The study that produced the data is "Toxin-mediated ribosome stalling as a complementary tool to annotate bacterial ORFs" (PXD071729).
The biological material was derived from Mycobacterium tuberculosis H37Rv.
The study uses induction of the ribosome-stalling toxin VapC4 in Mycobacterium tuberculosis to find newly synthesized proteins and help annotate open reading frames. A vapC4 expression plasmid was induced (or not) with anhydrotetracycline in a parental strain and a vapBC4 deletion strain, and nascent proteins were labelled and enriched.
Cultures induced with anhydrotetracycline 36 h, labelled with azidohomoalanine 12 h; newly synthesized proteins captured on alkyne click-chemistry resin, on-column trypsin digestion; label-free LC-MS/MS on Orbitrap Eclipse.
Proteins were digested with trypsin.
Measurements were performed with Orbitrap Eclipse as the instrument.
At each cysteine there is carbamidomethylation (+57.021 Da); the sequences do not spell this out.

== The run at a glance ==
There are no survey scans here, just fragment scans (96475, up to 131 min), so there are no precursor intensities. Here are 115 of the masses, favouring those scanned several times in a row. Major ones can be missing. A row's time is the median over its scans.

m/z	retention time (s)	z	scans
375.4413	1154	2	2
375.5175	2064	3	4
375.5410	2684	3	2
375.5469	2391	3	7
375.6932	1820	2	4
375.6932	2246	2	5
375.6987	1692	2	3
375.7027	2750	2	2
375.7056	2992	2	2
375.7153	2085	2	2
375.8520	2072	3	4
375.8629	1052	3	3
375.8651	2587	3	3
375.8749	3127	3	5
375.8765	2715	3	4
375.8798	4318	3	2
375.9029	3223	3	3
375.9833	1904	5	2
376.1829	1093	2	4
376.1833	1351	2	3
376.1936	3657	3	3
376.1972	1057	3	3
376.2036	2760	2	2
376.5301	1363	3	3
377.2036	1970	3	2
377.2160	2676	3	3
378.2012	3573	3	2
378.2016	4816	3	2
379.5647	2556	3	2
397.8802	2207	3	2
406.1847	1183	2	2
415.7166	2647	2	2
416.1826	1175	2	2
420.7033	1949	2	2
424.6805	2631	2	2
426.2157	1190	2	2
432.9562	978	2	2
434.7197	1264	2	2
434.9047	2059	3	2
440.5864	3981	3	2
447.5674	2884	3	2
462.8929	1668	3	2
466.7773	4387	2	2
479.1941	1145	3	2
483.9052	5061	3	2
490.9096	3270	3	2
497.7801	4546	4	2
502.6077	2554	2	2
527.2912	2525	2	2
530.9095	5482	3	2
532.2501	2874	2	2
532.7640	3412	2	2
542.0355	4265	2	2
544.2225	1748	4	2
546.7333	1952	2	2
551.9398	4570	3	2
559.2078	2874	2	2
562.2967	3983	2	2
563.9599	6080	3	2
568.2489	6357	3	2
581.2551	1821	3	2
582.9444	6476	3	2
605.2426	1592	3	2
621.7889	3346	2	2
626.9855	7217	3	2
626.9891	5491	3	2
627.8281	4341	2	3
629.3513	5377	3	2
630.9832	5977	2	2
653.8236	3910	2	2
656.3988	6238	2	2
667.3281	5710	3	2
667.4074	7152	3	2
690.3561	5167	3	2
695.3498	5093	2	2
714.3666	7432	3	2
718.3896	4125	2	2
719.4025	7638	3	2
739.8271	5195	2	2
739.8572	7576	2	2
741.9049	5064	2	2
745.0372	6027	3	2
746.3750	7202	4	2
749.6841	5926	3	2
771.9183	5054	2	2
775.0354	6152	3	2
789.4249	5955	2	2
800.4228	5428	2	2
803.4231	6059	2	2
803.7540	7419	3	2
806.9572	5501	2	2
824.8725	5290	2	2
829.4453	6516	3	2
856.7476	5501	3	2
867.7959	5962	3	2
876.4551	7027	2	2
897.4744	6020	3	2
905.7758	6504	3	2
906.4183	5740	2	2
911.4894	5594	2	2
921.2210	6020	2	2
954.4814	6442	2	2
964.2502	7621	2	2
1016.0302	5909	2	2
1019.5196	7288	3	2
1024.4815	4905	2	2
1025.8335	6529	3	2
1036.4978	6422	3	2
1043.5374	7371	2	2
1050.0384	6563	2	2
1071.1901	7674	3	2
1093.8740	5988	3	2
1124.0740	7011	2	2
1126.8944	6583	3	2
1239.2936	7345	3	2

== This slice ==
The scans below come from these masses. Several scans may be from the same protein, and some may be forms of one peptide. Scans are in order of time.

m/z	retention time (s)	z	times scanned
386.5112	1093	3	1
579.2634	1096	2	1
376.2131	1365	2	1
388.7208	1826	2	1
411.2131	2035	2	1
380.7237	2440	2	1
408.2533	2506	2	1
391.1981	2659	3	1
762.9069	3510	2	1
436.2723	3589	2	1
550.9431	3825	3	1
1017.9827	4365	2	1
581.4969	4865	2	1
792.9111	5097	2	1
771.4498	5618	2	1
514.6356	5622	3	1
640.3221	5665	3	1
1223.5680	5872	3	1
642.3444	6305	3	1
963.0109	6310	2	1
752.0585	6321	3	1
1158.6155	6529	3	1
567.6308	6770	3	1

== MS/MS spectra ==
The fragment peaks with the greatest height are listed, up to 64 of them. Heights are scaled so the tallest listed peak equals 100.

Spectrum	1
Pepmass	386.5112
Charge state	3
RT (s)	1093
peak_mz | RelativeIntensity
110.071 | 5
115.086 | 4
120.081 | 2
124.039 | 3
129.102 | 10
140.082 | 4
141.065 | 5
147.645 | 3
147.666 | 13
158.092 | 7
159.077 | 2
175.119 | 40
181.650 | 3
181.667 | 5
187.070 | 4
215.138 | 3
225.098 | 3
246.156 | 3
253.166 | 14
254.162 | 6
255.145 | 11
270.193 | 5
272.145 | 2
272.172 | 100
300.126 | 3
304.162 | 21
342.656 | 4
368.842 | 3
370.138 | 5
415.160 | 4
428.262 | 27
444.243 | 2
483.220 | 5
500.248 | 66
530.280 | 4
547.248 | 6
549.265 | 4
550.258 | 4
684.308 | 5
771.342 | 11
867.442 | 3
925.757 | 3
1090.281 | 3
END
Matched peaks: 175.12 [y1 +R] | 304.16 [y2 +E] | 547.25 [y4 +QD] | 684.31 [y5 +H] | 342.66 [y5^2+] | 771.34 [y6 +S] | 158.09 [y1-NH3] | 110.07 [H immonium]
Top hit: SGELSHQDER (confidence 0.99)
Protein: Cyclic pyranopterin monophosphate synthase 2 (moaC2, P9WJR7)

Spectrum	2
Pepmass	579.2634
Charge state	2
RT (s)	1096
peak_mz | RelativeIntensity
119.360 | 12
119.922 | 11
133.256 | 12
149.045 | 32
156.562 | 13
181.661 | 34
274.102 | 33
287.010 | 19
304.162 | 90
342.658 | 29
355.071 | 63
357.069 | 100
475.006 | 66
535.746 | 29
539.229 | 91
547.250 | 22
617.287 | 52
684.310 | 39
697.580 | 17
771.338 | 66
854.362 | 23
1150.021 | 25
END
The same neutral mass as scan 1, at another charge and at about the same time. The peaks in common include scan 1's y2, y4, y5, y5^2+ and y6.
Matched peaks: 304.16 [y2 +ER] | 547.25 [y4 +QD] | 684.31 [y5 +H] | 342.66 [y5^2+] | 771.34 [y6 +S] | 535.75 [y9^2+ +GEL] | 274.10 [b3 +SGE] | 854.36 [b8]
Top hit: SGELSHQDER (confidence 0.99)
Protein: Cyclic pyranopterin monophosphate synthase 2 (moaC2, P9WJR7)

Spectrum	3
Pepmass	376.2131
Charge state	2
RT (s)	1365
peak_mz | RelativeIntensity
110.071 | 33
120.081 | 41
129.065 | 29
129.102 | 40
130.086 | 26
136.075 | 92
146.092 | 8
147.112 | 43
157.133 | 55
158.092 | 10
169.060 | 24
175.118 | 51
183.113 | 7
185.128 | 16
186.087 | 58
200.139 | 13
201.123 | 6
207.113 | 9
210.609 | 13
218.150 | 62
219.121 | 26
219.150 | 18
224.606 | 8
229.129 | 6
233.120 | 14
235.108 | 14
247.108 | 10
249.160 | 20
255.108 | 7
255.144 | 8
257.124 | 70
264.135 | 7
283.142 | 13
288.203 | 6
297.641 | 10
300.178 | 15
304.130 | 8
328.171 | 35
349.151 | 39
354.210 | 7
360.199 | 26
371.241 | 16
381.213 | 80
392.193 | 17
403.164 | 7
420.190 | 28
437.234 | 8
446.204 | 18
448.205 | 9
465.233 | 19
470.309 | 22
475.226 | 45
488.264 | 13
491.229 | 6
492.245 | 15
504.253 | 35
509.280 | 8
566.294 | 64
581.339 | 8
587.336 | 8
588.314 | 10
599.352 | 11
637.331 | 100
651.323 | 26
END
Matched peaks: no ion series assigned
Top hit: no reliable match

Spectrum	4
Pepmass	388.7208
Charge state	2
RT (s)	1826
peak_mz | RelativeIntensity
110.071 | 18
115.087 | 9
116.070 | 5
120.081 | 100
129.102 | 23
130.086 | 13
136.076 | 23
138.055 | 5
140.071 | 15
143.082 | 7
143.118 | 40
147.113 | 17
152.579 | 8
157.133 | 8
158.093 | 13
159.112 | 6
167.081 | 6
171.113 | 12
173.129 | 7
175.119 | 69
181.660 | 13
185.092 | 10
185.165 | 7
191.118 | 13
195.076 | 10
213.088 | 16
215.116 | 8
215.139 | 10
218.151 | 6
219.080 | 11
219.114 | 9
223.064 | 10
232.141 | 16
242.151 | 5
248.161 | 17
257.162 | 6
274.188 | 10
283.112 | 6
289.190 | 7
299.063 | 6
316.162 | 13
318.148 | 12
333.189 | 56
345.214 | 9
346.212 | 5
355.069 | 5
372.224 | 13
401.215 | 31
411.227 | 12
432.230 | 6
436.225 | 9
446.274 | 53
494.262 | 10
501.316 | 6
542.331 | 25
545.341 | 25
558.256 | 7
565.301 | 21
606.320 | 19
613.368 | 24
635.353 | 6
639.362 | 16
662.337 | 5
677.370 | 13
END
Matched peaks: 147.11 [y1 +K] | 218.15 [y2 +A] | 289.19 [y3 +A] | 436.23 [y4 +M[Oxidation]] | 606.32 [y6 +GI] | 677.37 [y7 +A] | 171.11 [b2 +VA] | 129.10 [y1-H2O] | 130.09 [y1-NH3] | 372.22 [y4-CH4SO] | 542.33 [y6-CH4SO] | 613.37 [y7-CH4SO] | 143.12 [a2]
Top hit: VAGIM[Oxidation]AAK (confidence 0.90)
Protein: Cyclic pyranopterin monophosphate synthase 2 (moaC2, P9WJR7)

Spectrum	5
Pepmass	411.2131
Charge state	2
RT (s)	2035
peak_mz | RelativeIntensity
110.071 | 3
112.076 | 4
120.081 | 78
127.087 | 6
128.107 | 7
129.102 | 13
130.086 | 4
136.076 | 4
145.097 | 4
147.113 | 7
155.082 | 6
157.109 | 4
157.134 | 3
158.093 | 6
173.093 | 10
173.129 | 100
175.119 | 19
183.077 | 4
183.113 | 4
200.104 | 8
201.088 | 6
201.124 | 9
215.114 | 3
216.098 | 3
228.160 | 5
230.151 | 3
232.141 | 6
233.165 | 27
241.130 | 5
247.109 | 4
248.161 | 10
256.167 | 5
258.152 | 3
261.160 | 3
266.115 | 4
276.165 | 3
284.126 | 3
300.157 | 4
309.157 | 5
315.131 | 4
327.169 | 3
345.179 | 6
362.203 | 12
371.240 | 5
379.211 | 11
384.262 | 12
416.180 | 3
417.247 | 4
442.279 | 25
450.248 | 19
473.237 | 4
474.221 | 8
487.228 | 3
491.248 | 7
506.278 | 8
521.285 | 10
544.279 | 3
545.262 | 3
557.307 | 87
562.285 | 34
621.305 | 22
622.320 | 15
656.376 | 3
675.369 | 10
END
Matched peaks: 175.12 [y1 +R] | 506.28 [y4 +ALM[Oxidation]] | 621.31 [y5 +D] | 201.12 [b2 +TV] | 157.11 [y1-H2O] | 158.09 [y1-NH3] | 371.24 [y3-CH4SO] | 442.28 [y4-CH4SO] | 557.31 [y5-CH4SO] | 656.38 [y6-CH4SO] | 183.11 [b2-H2O] | 173.13 [a2] | 379.21 [prec-CH4SO^2+] | 300.16 [int. DAL]
Top hit: TVDALM[Oxidation]R (confidence 0.90)
Protein: Small ribosomal subunit protein uS10 (rpsJ, P9WH67)

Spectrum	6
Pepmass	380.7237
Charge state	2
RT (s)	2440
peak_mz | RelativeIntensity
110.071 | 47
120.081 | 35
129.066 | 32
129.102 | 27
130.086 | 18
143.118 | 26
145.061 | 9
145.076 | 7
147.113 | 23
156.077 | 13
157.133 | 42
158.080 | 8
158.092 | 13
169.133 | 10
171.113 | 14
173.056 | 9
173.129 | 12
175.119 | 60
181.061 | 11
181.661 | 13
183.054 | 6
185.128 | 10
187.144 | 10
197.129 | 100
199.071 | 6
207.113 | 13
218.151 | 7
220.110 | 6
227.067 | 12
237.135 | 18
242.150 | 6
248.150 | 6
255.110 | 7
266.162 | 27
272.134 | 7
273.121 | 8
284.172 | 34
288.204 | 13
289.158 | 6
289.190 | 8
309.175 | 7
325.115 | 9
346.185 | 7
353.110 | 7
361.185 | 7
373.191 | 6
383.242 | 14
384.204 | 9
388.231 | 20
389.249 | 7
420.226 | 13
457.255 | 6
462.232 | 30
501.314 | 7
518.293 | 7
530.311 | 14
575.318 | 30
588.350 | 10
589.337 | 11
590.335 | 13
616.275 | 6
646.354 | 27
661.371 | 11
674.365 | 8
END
Against scan 4, this peptide measures about 15.99 Da lighter. The peaks in common include that scan's b2, y1, y2 and y3. Shifted by that mass: that scan's y4 to 420.23, y6 to 590.34, y7 to 661.37.
Matched peaks: 147.11 [y1 +K] | 218.15 [y2 +A] | 289.19 [y3 +A] | 420.23 [y4 +M] | 590.34 [y6 +GI] | 661.37 [y7 +A] | 171.11 [b2 +VA] | 129.10 [y1-H2O] | 130.09 [y1-NH3] | 143.12 [a2]
Top hit: VAGIMAAK (confidence 0.90)
Protein: Cyclic pyranopterin monophosphate synthase 2 (moaC2, P9WJR7)
Another precursor seems to contribute: LGAELTR, charge 2, m/z 380.22; its peaks: 175.12 [y1] | 242.15 [b3] | 389.25 [y3] | 518.29 [y4] | 646.35 [y6]

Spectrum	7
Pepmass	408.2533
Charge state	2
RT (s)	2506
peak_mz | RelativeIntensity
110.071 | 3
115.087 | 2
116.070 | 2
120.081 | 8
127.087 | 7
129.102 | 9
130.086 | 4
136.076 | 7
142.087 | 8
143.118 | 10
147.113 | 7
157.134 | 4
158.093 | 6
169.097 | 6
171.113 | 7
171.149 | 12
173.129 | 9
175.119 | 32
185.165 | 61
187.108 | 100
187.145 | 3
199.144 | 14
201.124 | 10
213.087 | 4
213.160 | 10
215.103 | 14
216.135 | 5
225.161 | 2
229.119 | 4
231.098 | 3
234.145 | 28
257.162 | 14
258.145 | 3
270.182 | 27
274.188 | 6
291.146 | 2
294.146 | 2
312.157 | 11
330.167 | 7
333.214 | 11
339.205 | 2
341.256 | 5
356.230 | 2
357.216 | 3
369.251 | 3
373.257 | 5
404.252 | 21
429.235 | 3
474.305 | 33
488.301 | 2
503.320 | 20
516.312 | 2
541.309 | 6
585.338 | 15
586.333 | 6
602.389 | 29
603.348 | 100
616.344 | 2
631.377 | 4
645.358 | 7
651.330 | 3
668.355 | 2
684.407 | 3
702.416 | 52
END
Matched peaks: 175.12 [y1 +R] | 274.19 [y2 +V] | 373.26 [y3 +V] | 474.31 [y4 +T] | 603.35 [y5 +E] | 702.42 [y6 +V] | 213.16 [b2 +IV] | 158.09 [y1-NH3] | 257.16 [y2-NH3] | 356.23 [y3-NH3] | 585.34 [y5-H2O] | 684.41 [y6-H2O] | 185.17 [a2] | 171.15 [int. VV-CO] | 173.13 [int. TV-CO] | 199.14 [int. VV] | 201.12 [int. TV] | 213.09 [int. ET-H2O] | 229.12 [int. VE] | 231.10 [int. ET] | 312.16 [int. VET-H2O] | 330.17 [int. VET] | 429.24 [int. VETV]
Top hit: IVETVVR (confidence 0.99)
Protein: Small ribosomal subunit protein uS10 (rpsJ, P9WH67)
Another precursor seems to contribute: DVVVAVSK, charge 2, m/z 408.75; its peaks: 147.11 [y1] | 215.10 [b2] | 234.15 [y2] | 333.21 [y3] | 404.25 [y4] | 503.32 [y5] | 602.39 [y6]

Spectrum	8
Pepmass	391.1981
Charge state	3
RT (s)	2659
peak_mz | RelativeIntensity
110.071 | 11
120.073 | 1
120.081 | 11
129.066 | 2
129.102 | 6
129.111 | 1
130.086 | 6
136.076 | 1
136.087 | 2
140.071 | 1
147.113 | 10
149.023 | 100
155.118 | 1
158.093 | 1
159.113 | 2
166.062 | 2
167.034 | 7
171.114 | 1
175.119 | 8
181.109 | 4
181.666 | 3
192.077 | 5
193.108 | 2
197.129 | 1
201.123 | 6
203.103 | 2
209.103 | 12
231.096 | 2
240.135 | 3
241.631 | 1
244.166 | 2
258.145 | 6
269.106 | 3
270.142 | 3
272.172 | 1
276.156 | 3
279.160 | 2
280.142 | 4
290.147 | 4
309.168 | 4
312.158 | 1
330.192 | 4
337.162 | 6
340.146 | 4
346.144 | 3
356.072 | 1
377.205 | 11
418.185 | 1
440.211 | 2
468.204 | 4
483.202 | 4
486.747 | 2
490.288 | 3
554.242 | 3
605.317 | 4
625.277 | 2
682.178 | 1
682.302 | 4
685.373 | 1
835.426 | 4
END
Matched peaks: 147.11 [y1 +K] | 276.16 [y2 +E] | 377.21 [y3 +T] | 490.29 [y4 +I] | 605.32 [y5 +D] | 835.43 [y7 +MV] | 486.75 [y8^2+ +H] | 129.07 [b2 +GA] | 337.16 [b4 +AH] | 468.20 [b5 +M] | 682.30 [b7 +VD] | 129.10 [y1-H2O] | 130.09 [y1-NH3] | 258.15 [y2-H2O] | 309.17 [a4] | 440.21 [a5] | 280.14 [int. AAH] | 340.15 [int. AHM] | 346.14 [int. MVD] | 483.20 [int. HMVD] | 110.07 [H immonium]
Top hit: GAAHMVDITEK (confidence 0.99)
Protein: Cyclic pyranopterin monophosphate synthase 2 (moaC2, P9WJR7)

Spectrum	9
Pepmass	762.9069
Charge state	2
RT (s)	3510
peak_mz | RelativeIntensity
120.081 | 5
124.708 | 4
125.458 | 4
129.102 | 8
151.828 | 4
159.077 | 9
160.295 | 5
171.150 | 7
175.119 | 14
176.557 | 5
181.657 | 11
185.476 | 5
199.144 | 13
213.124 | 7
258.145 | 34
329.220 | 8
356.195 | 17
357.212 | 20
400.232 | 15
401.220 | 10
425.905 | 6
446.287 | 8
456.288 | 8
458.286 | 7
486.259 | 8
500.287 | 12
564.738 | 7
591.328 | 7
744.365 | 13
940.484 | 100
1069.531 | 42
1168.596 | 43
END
Matched peaks: 175.12 [y1 +R] | 400.23 [y4 +PGA] | 744.37 [y8] | 940.48 [y10 +PV] | 1069.53 [y11 +E] | 1168.60 [y12 +V] | 159.08 [b2 +SA] | 258.15 [b3 +V] | 357.21 [b4 +V] | 329.22 [a4] | 171.15 [int. VV-CO] | 199.14 [int. VV]
Top hit: SAVVVEPVSAGEPGAR (confidence 0.99)
Protein: Probable D-serine/alanine/glycine transporter protein CycA (cycA, O33203)

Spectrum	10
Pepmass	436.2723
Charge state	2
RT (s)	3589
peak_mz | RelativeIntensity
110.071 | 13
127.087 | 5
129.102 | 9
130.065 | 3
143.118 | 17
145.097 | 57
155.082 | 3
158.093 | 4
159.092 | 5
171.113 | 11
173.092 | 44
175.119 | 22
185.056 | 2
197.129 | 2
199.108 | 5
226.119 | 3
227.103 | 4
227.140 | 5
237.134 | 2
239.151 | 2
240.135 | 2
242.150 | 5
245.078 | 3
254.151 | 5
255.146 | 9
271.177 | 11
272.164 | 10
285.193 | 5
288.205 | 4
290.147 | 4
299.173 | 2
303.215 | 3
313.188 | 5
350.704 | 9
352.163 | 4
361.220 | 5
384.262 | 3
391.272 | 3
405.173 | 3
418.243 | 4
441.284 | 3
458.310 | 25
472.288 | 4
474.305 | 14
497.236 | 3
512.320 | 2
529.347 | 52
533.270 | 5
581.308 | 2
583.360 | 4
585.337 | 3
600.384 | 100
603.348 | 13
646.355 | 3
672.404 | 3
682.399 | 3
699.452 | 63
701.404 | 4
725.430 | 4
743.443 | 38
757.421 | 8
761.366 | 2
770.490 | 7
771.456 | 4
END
Matched peaks: 175.12 [y1 +R] | 288.21 [y2 +L] | 458.31 [y4 +GI] | 529.35 [y5 +A] | 600.38 [y6 +A] | 699.45 [y7 +V] | 770.49 [y8 +A] | 173.09 [b2 +TA] | 272.16 [b3 +V] | 158.09 [y1-NH3] | 271.18 [y2-NH3] | 384.26 [y3-NH3] | 441.28 [y4-NH3] | 512.32 [y5-NH3] | 583.36 [y6-NH3] | 155.08 [b2-H2O] | 254.15 [b3-H2O] | 145.10 [a2] | 242.15 [int. AVA] | 299.17 [int. VAAG] | 313.19 [int. AVAA]
Top hit: TAVAAGILR (confidence 0.99)
Protein: Cyclic pyranopterin monophosphate synthase 2 (moaC2, P9WJR7)
Another precursor seems to contribute: LGPELSVR, charge 2, m/z 435.76; its peaks: 171.11 [b2] | 361.22 [y3] | 474.31 [y4] | 603.35 [y5] | 757.42 [y7]

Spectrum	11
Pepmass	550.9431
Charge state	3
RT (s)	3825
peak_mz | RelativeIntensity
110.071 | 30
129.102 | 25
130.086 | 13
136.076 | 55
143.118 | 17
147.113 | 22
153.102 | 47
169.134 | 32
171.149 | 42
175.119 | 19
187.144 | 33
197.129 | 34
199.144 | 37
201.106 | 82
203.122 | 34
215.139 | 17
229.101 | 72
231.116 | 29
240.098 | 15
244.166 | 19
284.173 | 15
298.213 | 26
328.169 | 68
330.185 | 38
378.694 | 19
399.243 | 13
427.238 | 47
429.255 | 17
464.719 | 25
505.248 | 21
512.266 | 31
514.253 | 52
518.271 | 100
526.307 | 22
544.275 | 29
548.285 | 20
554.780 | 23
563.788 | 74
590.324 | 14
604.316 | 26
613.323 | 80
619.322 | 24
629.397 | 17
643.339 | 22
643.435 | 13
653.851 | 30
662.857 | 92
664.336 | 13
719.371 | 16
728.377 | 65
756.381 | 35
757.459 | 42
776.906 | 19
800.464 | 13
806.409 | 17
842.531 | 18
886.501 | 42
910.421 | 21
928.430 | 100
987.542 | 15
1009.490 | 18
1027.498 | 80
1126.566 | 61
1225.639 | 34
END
Matched peaks: 147.11 [y1 +K] | 244.17 [y2 +P] | 544.28 [y5 +GDQ] | 643.34 [y6 +V] | 806.41 [y7 +Y] | 129.10 [y1-H2O] | 130.09 [y1-NH3] | 153.10 [b2-H2O] | 664.34 [b7-H2O] | 143.12 [a2] | 136.08 [Y immonium]
Top hit: GLTNAPQYYVGDQPK (confidence 0.90)
Protein: Probable conserved membrane protein (Rv3587c, O53572)

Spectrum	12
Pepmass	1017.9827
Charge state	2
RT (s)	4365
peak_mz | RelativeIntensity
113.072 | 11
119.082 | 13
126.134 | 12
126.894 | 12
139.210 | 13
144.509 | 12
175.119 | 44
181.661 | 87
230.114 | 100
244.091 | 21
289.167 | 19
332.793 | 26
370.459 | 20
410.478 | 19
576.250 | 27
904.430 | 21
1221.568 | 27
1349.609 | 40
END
Matched peaks: no ion series assigned
Top hit: no confident match

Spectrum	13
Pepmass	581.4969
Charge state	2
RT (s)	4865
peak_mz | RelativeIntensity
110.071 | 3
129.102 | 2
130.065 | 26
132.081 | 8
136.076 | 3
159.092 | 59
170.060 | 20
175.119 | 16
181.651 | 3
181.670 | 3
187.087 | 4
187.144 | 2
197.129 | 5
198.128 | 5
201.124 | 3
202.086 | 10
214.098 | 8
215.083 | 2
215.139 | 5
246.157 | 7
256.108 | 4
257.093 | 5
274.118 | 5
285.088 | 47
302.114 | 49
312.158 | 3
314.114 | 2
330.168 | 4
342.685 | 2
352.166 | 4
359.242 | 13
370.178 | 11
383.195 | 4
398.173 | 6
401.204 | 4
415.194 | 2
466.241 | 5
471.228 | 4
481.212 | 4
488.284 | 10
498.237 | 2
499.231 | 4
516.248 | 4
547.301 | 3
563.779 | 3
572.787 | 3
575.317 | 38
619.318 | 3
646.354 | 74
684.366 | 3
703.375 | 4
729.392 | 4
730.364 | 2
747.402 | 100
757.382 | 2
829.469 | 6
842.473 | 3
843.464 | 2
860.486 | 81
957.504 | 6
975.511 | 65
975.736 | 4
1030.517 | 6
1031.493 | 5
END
Matched peaks: no ion series assigned
Top hit: unknown
Seems to contain ions of: WDLTASELAR, charge 2, m/z 581.30; its peaks: 175.12 [y1] | 246.16 [y2] | 302.11 [b2] | 359.24 [y3] | 488.28 [y4] | 516.25 [b4] | 575.32 [y5] | 646.35 [y6] | 747.40 [y7] | 860.49 [y8] | 975.51 [y9]

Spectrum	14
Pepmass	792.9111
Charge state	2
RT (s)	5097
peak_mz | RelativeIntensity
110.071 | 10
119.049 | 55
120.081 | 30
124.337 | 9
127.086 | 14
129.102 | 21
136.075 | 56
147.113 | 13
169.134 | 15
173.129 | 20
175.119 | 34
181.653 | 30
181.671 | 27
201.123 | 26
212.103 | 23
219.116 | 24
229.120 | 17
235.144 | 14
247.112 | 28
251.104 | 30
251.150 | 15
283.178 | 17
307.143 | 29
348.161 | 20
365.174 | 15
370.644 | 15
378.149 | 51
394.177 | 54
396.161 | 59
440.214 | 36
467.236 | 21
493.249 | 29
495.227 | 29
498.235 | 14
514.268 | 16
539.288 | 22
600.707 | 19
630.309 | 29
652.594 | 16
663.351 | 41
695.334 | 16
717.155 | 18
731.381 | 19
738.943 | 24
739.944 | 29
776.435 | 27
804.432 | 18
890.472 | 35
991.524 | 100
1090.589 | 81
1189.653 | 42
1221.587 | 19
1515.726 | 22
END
Matched peaks: 147.11 [y1 +K] | 307.14 [y2 +C] | 394.18 [y3 +S] | 493.25 [y4 +V] | 663.35 [y6 +GL] | 776.44 [y7 +I] | 890.47 [y8 +N] | 991.52 [y9 +T] | 1090.59 [y10 +V] | 1189.65 [y11 +V] | 396.16 [b3 +FTM[Oxidation]] | 495.23 [b4 +V] | 695.33 [b6 +VT] | 129.10 [y1-H2O] | 378.15 [b3-H2O] | 173.13 [int. VT-CO] | 201.12 [int. VT] | 219.12 [int. M[Oxidation]V-CO] | 247.11 [int. M[Oxidation]V] | 348.16 [int. TM[Oxidation]V] | 120.08 [F immonium]
Top hit: FTM[Oxidation]VVTNIGLVSCK (confidence 0.99)
Protein: Probable conserved membrane protein (Rv3587c, O53572)

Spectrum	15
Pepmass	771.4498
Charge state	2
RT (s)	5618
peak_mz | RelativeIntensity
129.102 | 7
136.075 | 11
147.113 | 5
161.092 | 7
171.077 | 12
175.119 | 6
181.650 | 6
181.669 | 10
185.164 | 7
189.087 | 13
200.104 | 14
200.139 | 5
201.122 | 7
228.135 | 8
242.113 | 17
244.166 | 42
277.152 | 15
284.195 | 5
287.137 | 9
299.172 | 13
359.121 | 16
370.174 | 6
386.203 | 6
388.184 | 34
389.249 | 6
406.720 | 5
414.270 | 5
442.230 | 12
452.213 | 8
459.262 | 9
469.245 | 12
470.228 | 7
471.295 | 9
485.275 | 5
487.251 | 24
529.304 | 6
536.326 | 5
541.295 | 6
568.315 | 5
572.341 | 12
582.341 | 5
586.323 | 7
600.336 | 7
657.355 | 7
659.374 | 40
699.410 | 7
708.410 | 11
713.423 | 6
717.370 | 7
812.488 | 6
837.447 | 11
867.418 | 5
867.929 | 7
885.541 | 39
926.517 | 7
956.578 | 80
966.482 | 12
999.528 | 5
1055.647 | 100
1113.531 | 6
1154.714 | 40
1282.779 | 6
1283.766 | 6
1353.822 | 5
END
Matched peaks: 147.11 [y1 +K] | 244.17 [y2 +P] | 414.27 [y4 +GL] | 471.30 [y5 +G] | 572.34 [y6 +T] | 659.37 [y7 +S] | 885.54 [y9 +LI] | 956.58 [y10 +A] | 1055.65 [y11 +V] | 1154.71 [y12 +V] | 1282.78 [y13 +Q] | 1353.82 [y14 +A] | 189.09 [b2 +TS] | 388.18 [b4 +AQ] | 487.25 [b5 +V] | 586.32 [b6 +V] | 657.36 [b7 +A] | 129.10 [y1-H2O] | 171.08 [b2-H2O] | 242.11 [b3-H2O] | 370.17 [b4-H2O] | 469.25 [b5-H2O] | 470.23 [b5-NH3] | 568.32 [b6-H2O] | 161.09 [a2] | 200.10 [int. AQ] | 200.14 [int. QV-CO] | 201.12 [int. IS] | 228.14 [int. QV] | 284.20 [int. VAL] | 287.14 [int. SAQ] | 299.17 [int. AQV] | 386.20 [int. SAQV]
Top hit: TSAQVVALISTGGLPK (confidence 0.99)
Protein: Cyclic pyranopterin monophosphate synthase 2 (moaC2, P9WJR7)
Another precursor seems to contribute: DQDIAVIGGGDSAM[Oxidation]EEATFLTR, charge 3, m/z 771.36; its peaks: 175.12 [y1] | 359.12 [b3] | 389.25 [y3] | 708.41 [y6] | 837.45 [y7] | 1113.53 [y9]

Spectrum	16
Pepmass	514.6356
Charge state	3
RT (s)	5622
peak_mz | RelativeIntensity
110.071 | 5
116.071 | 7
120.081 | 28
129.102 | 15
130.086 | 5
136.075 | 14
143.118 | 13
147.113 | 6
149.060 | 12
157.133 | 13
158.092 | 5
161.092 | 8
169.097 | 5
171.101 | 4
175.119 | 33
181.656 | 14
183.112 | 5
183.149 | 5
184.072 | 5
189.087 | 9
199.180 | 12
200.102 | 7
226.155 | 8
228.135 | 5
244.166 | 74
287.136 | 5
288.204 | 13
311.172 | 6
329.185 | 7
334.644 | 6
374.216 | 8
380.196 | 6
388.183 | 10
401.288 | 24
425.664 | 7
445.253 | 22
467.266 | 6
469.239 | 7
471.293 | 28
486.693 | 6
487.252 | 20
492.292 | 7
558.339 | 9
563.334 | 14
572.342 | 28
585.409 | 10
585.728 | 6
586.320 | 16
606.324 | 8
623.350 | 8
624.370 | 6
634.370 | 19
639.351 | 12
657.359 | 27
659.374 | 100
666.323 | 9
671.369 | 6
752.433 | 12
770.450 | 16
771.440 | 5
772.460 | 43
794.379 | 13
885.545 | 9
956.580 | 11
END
The same neutral mass as scan 15, in a different charge state and at about the same time. Shared peaks include that scan's b7, y1, y2, y5, y6, y7, y9 and y10.
Matched peaks: 147.11 [y1 +K] | 244.17 [y2 +P] | 471.29 [y5 +GGL] | 572.34 [y6 +T] | 659.37 [y7 +S] | 772.46 [y8 +I] | 885.55 [y9 +L] | 956.58 [y10 +A] | 189.09 [b2 +TS] | 388.18 [b4 +AQ] | 487.25 [b5 +V] | 586.32 [b6 +V] | 657.36 [b7 +A] | 770.45 [b8 +L] | 129.10 [y1-H2O] | 130.09 [y1-NH3] | 226.16 [y2-H2O] | 469.24 [b5-H2O] | 639.35 [b7-H2O] | 752.43 [b8-H2O] | 161.09 [a2] | 200.10 [int. AQ] | 228.14 [int. QV] | 287.14 [int. SAQ] | 329.19 [int. TGGL]
Top hit: TSAQVVALISTGGLPK (confidence 0.99)
Protein: Cyclic pyranopterin monophosphate synthase 2 (moaC2, P9WJR7)
Another precursor seems to contribute: ERPPADQLAAFLGR, charge 3, m/z 514.28; its peaks: 175.12 [y1] | 492.29 [y4] | 563.33 [y5] | 634.37 [y6] | 666.32 [b6] | 794.38 [b7]

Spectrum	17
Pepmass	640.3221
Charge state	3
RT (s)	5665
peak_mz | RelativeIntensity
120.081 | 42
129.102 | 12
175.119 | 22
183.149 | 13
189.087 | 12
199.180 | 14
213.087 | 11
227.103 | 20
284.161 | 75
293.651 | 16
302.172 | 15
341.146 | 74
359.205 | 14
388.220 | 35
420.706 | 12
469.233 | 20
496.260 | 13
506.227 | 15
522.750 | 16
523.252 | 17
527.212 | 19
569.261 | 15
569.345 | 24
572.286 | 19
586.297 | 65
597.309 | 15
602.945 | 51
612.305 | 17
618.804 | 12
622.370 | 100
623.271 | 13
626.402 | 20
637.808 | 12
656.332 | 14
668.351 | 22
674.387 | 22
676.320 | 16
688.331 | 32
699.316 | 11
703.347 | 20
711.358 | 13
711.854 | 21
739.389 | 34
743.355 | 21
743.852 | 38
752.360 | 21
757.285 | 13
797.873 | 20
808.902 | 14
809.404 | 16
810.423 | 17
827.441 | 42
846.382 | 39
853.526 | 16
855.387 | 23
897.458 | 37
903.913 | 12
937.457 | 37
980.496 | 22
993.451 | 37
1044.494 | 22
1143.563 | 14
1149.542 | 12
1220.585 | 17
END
Matched peaks: 175.12 [y1 +R] | 586.30 [y5] | 293.65 [y5^2+] | 827.44 [y8 +GAL] | 699.32 [b5] | 846.38 [b6 +F] | 993.45 [b7 +F] | 1149.54 [b9 +VG] | 1220.59 [b10 +A] | 808.90 [b14^2+] | 810.42 [y8-NH3] | 120.08 [F immonium] | 809.40 [b14^2+ iso1]
Top hit: RYDTYFFVGALPEGQR (confidence 0.95)
Protein: Conserved protein (Rv3040c, O53287)
Another precursor seems to contribute: STLLQTMVM[Oxidation]SAAATHSPR, charge 3, m/z 639.99; its peaks: 189.09 [b2] | 302.17 [b3] | 359.21 [y3] | 597.31 [y5] | 668.35 [y6] | 739.39 [y7] | 897.46 [y9] | 1044.49 [y10] | 1143.56 [y11]

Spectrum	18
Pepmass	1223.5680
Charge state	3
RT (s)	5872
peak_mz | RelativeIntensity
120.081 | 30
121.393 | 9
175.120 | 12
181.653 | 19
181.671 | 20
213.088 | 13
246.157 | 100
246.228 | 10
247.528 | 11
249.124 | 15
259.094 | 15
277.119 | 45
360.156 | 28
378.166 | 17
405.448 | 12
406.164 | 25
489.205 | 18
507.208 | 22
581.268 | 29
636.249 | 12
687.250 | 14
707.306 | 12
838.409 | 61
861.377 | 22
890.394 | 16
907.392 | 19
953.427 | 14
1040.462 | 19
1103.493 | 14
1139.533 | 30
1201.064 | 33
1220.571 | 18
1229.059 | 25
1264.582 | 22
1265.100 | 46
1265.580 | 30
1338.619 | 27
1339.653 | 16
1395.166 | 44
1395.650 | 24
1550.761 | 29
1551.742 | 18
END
Matched peaks: 175.12 [y1 +R] | 246.16 [y2 +A] | 581.27 [y5 +YGD] | 838.41 [y8 +ASV] | 953.43 [y9 +D] | 1040.46 [y10 +S] | 1339.65 [y13 +SIV] | 1550.76 [y15 +PN] | 1229.06 [y24^2+] | 378.17 [b3 +ETF] | 507.21 [b4 +E] | 636.25 [b5 +E] | 1139.53 [b10] | 1264.58 [b24^2+] | 1220.57 [y24-NH3^2+] | 213.09 [b2-H2O] | 360.16 [b3-H2O] | 489.21 [b4-H2O] | 861.38 [b8-H2O] | 249.12 [int. TF] | 259.09 [int. EE] | 277.12 [int. FE] | 406.16 [int. FEE] | 120.08 [F immonium]
Top hit: ETFEESGVLFAGPVDQDHSAPNSIVSDASVYGDAR via the M+2 peak (confidence 0.85); alternatively other (confidence 0.15)
Protein: Conserved protein (Rv3040c, O53287)

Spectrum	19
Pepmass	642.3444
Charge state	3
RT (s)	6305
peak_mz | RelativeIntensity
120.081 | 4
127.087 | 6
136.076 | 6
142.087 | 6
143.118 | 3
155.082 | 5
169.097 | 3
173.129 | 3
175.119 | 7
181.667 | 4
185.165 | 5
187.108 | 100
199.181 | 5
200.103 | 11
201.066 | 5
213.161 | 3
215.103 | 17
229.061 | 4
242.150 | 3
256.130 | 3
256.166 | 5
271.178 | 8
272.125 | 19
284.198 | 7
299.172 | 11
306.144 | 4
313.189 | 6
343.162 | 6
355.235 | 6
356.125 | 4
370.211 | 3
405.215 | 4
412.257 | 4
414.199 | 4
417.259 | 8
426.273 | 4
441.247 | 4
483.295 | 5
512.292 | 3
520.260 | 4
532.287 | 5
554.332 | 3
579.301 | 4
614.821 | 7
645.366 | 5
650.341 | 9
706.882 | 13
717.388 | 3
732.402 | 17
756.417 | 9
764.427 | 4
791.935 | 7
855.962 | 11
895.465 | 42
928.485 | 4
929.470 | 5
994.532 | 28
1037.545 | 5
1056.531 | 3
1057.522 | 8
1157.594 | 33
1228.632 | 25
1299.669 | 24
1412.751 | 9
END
Matched peaks: 175.12 [y1 +R] | 417.26 [y3 +NK] | 532.29 [y4 +D] | 645.37 [y5 +L] | 732.40 [y6 +S] | 895.47 [y7 +Y] | 994.53 [y8 +V] | 1157.59 [y9 +Y] | 579.30 [y9^2+] | 1228.63 [y10 +A] | 614.82 [y10^2+] | 1299.67 [y11 +A] | 650.34 [y11^2+] | 1412.75 [y12 +L] | 706.88 [y12^2+] | 756.42 [y13^2+ +V] | 791.94 [y14^2+ +A] | 855.96 [y16^2+ +GA] | 215.10 [b2 +DV] | 272.13 [b3 +G] | 343.16 [b4 +A] | 414.20 [b5 +A] | 187.11 [a2] | 185.17 [int. VL-CO] | 200.10 [int. GAA] | 213.16 [int. VL] | 242.15 [int. AAV] | 256.17 [int. LAA] | 284.20 [int. AVL] | 299.17 [int. VGAA] | 306.14 [int. AAY] | 355.24 [int. AAVL] | 405.22 [int. AAYV] | 136.08 [Y immonium]
Top hit: DVGAAVLAAYVYSLDNKR (confidence 0.99)
Protein: Probable conserved membrane protein (Rv3587c, O53572)

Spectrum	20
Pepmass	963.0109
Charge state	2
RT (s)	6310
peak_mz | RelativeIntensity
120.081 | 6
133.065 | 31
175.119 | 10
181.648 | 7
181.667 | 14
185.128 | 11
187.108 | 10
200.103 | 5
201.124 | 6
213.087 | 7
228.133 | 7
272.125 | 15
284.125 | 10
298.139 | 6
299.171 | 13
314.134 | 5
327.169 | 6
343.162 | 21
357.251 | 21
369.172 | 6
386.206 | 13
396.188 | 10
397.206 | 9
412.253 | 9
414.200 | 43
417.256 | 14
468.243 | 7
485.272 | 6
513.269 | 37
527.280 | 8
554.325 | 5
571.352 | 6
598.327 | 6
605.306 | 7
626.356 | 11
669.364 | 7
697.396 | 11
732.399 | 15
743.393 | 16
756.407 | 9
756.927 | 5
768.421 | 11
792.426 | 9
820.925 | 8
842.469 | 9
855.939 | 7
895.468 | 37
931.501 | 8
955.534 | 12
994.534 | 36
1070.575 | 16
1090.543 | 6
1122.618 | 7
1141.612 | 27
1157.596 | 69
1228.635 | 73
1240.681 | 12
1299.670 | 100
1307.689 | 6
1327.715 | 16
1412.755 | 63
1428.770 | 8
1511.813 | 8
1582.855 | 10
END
Same neutral mass as scan 19, at another charge and at about the same time. Recurring here: that scan's y6, y7, y8, y9, y10, y11, y12 and y13^2+.
Matched peaks: 175.12 [y1 +R] | 417.26 [y3 +NK] | 732.40 [y6 +SLD] | 895.47 [y7 +Y] | 994.53 [y8 +V] | 1157.60 [y9 +Y] | 1228.64 [y10 +A] | 1299.67 [y11 +A] | 1412.76 [y12 +L] | 1511.81 [y13 +V] | 756.41 [y13^2+] | 1582.86 [y14 +A] | 272.13 [b3 +DVG] | 343.16 [b4 +A] | 414.20 [b5 +A] | 513.27 [b6 +V] | 626.36 [b7 +L] | 697.40 [b8 +A] | 768.42 [b9 +A] | 931.50 [b10 +Y] | 396.19 [b5-H2O] | 187.11 [a2] | 386.21 [a5] | 485.27 [a6] | 200.10 [int. GAA] | 201.12 [int. SL] | 228.13 [int. VGA] | 299.17 [int. VGAA]
Top hit: DVGAAVLAAYVYSLDNKR (confidence 0.99)
Protein: Probable conserved membrane protein (Rv3587c, O53572)
Another precursor seems to contribute: LATPDTSVADLVGDVDPIK, charge 2, m/z 963.51; its peaks: 185.13 [b2] | 357.25 [y3] | 743.39 [y7] | 1070.58 [y10] | 1141.61 [y11] | 1240.68 [y12] | 1327.72 [y13] | 1428.77 [y14]

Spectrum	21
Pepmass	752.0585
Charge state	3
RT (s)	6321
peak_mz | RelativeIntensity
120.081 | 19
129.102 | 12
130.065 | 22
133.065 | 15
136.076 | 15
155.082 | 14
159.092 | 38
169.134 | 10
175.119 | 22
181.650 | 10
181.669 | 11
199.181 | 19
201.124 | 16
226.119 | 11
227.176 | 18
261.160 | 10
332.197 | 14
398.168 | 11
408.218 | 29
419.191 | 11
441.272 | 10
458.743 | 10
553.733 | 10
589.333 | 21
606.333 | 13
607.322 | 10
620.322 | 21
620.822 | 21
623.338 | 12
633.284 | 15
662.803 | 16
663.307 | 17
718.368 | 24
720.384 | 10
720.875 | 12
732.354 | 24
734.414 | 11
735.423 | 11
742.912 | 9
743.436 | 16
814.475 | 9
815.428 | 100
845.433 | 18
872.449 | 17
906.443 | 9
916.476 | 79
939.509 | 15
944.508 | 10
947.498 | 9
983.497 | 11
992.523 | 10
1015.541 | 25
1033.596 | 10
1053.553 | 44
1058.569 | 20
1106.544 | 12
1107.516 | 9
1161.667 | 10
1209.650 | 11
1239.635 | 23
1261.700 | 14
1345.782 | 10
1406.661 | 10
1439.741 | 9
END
Matched peaks: 175.12 [y1 +R] | 589.33 [y5] | 718.37 [y6 +E] | 815.43 [y7 +P] | 408.22 [y7^2+] | 916.48 [y8 +T] | 458.74 [y8^2+] | 1015.54 [y9 +V] | 939.51 [b8] | 1053.55 [b9 +N] | 1239.64 [b10 +W] | 620.32 [b10^2+] | 1439.74 [b12 +VT] | 720.38 [b12^2+] | 199.18 [int. LL-CO] | 201.12 [int. VT] | 227.18 [int. LL] | 159.09 [W immonium] | 620.82 [b10^2+ iso1]
Top hit: SDLLRPWANWVTPEAELTR (confidence 0.90)
Protein: Conserved protein (Rv3040c, O53287)

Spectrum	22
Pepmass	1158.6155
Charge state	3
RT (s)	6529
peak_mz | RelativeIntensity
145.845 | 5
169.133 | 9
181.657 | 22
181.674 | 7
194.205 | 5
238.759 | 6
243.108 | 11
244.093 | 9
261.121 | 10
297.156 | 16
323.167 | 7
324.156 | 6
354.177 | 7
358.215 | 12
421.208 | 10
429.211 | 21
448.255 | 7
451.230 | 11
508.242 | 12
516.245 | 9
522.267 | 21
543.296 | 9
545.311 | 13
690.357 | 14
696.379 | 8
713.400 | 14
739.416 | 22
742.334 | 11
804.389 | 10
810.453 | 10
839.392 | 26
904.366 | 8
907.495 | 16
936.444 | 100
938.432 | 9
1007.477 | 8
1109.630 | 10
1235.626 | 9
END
Matched peaks: 261.12 [y3 +QGG] | 429.21 [y5 +PA] | 516.25 [y6 +S] | 742.33 [y8 +PE] | 839.39 [y9 +P] | 936.44 [y10 +P] | 1007.48 [y11 +A] | 1109.63 [b10] | 243.11 [y3-H2O] | 244.09 [y3-NH3] | 297.16 [int. PAQ] | 324.16 [int. PPE] | 354.18 [int. GPAQ] | 358.22 [int. PFI] | 421.21 [int. PPPE] | 448.26 [int. PPGPV] | 451.23 [int. PGPAQ] | 508.24 [int. PPPES] | 522.27 [int. PGPAQA] | 543.30 [int. PPPPPG] | 545.31 [int. PPPGPV] | 713.40 [int. PFILNQ]
Top hit: SLPVPFILNQPPPPPGPVPAPGPAQAPPPESPAQGG via the M+1 peak (confidence 0.60); alternatively other (confidence 0.40)
Protein: Probable conserved membrane protein (Rv3587c, O53572), if the peptide is right

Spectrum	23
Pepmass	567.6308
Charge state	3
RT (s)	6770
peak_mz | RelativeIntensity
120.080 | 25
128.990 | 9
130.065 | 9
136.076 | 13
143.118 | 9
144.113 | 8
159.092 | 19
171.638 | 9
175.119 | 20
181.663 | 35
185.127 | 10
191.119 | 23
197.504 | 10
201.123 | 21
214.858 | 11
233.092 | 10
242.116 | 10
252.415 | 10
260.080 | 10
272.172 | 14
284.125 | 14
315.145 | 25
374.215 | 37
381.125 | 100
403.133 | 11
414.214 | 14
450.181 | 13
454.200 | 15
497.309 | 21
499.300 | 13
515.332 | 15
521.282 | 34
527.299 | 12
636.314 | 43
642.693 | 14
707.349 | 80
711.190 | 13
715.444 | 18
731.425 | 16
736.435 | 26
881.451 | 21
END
Matched peaks: 175.12 [y1 +R] | 374.22 [y4 +AAG] | 521.28 [y5 +F] | 636.31 [y6 +D] | 707.35 [y7 +A] | 315.15 [b3 +AGW] | 414.21 [b4 +V] | 527.30 [b5 +L] | 881.45 [b9] | 284.13 [int. PAD] | 120.08 [F immonium] | 159.09 [W immonium]
Top hit: AGWVLPADAIADFAAGR (confidence 0.99)
Protein: Conserved protein (Rv3040c, O53287)

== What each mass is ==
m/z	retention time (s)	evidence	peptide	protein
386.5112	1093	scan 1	SGELSHQDER	moaC2
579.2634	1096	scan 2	SGELSHQDER	moaC2
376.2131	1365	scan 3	unlabelled	-
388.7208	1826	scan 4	VAGIM[Oxidation]AAK	moaC2
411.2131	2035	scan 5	TVDALM[Oxidation]R	rpsJ
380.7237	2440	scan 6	VAGIMAAK	moaC2
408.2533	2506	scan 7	IVETVVR	rpsJ
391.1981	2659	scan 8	GAAHMVDITEK	moaC2
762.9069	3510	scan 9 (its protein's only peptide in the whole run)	SAVVVEPVSAGEPGAR	cycA (rests on one peptide)
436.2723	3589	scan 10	TAVAAGILR	moaC2
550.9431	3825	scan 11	GLTNAPQYYVGDQPK	Probable conserved membrane protein (O53572)
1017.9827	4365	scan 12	unlabelled	-
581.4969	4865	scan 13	unlabelled	-
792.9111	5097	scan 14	FTM[Oxidation]VVTNIGLVSCK	Probable conserved membrane protein (O53572)
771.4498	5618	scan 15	TSAQVVALISTGGLPK	moaC2
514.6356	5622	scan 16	TSAQVVALISTGGLPK	moaC2
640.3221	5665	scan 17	RYDTYFFVGALPEGQR	Conserved protein (O53287)
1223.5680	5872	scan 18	ETFEESGVLFAGPVDQDHSAPNSIVSDASVYGDAR via the M+2 peak	Conserved protein (O53287)
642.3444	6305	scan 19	DVGAAVLAAYVYSLDNKR	Probable conserved membrane protein (O53572)
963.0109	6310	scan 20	DVGAAVLAAYVYSLDNKR	Probable conserved membrane protein (O53572)
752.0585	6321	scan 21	SDLLRPWANWVTPEAELTR	Conserved protein (O53287)
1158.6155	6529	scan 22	SLPVPFILNQPPPPPGPVPAPGPAQAPPPESPAQGG via the M+1 peak (uncertain)	Probable conserved membrane protein (O53572), if the peptide is right
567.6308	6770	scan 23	AGWVLPADAIADFAAGR	Conserved protein (O53287)

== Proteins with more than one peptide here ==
- Scans 1, 2, 4, 6, 8, 10, 15 and 16: 5 peptides of Cyclic pyranopterin monophosphate synthase 2 (moaC2, P9WJR7). These scans cover residues 12-32, 38-62 and 71-78 of its 167 residues.
- Scans 5 and 7: 2 peptides of Small ribosomal subunit protein uS10 (rpsJ, P9WH67). These scans cover residues 25-31 and 83-89 of its 101 residues.
- Scans 11, 14, 19 and 20: 3 peptides of Probable conserved membrane protein (Rv3587c, O53572). These scans cover residues 120-148 and 150-167 of its 264 residues. Scan 22 may belong here too.
- Scans 17, 18, 21 and 23: 4 peptides of Conserved protein (Rv3040c, O53287). These scans cover residues 103-137, 160-194 and 205-221 of its 288 residues.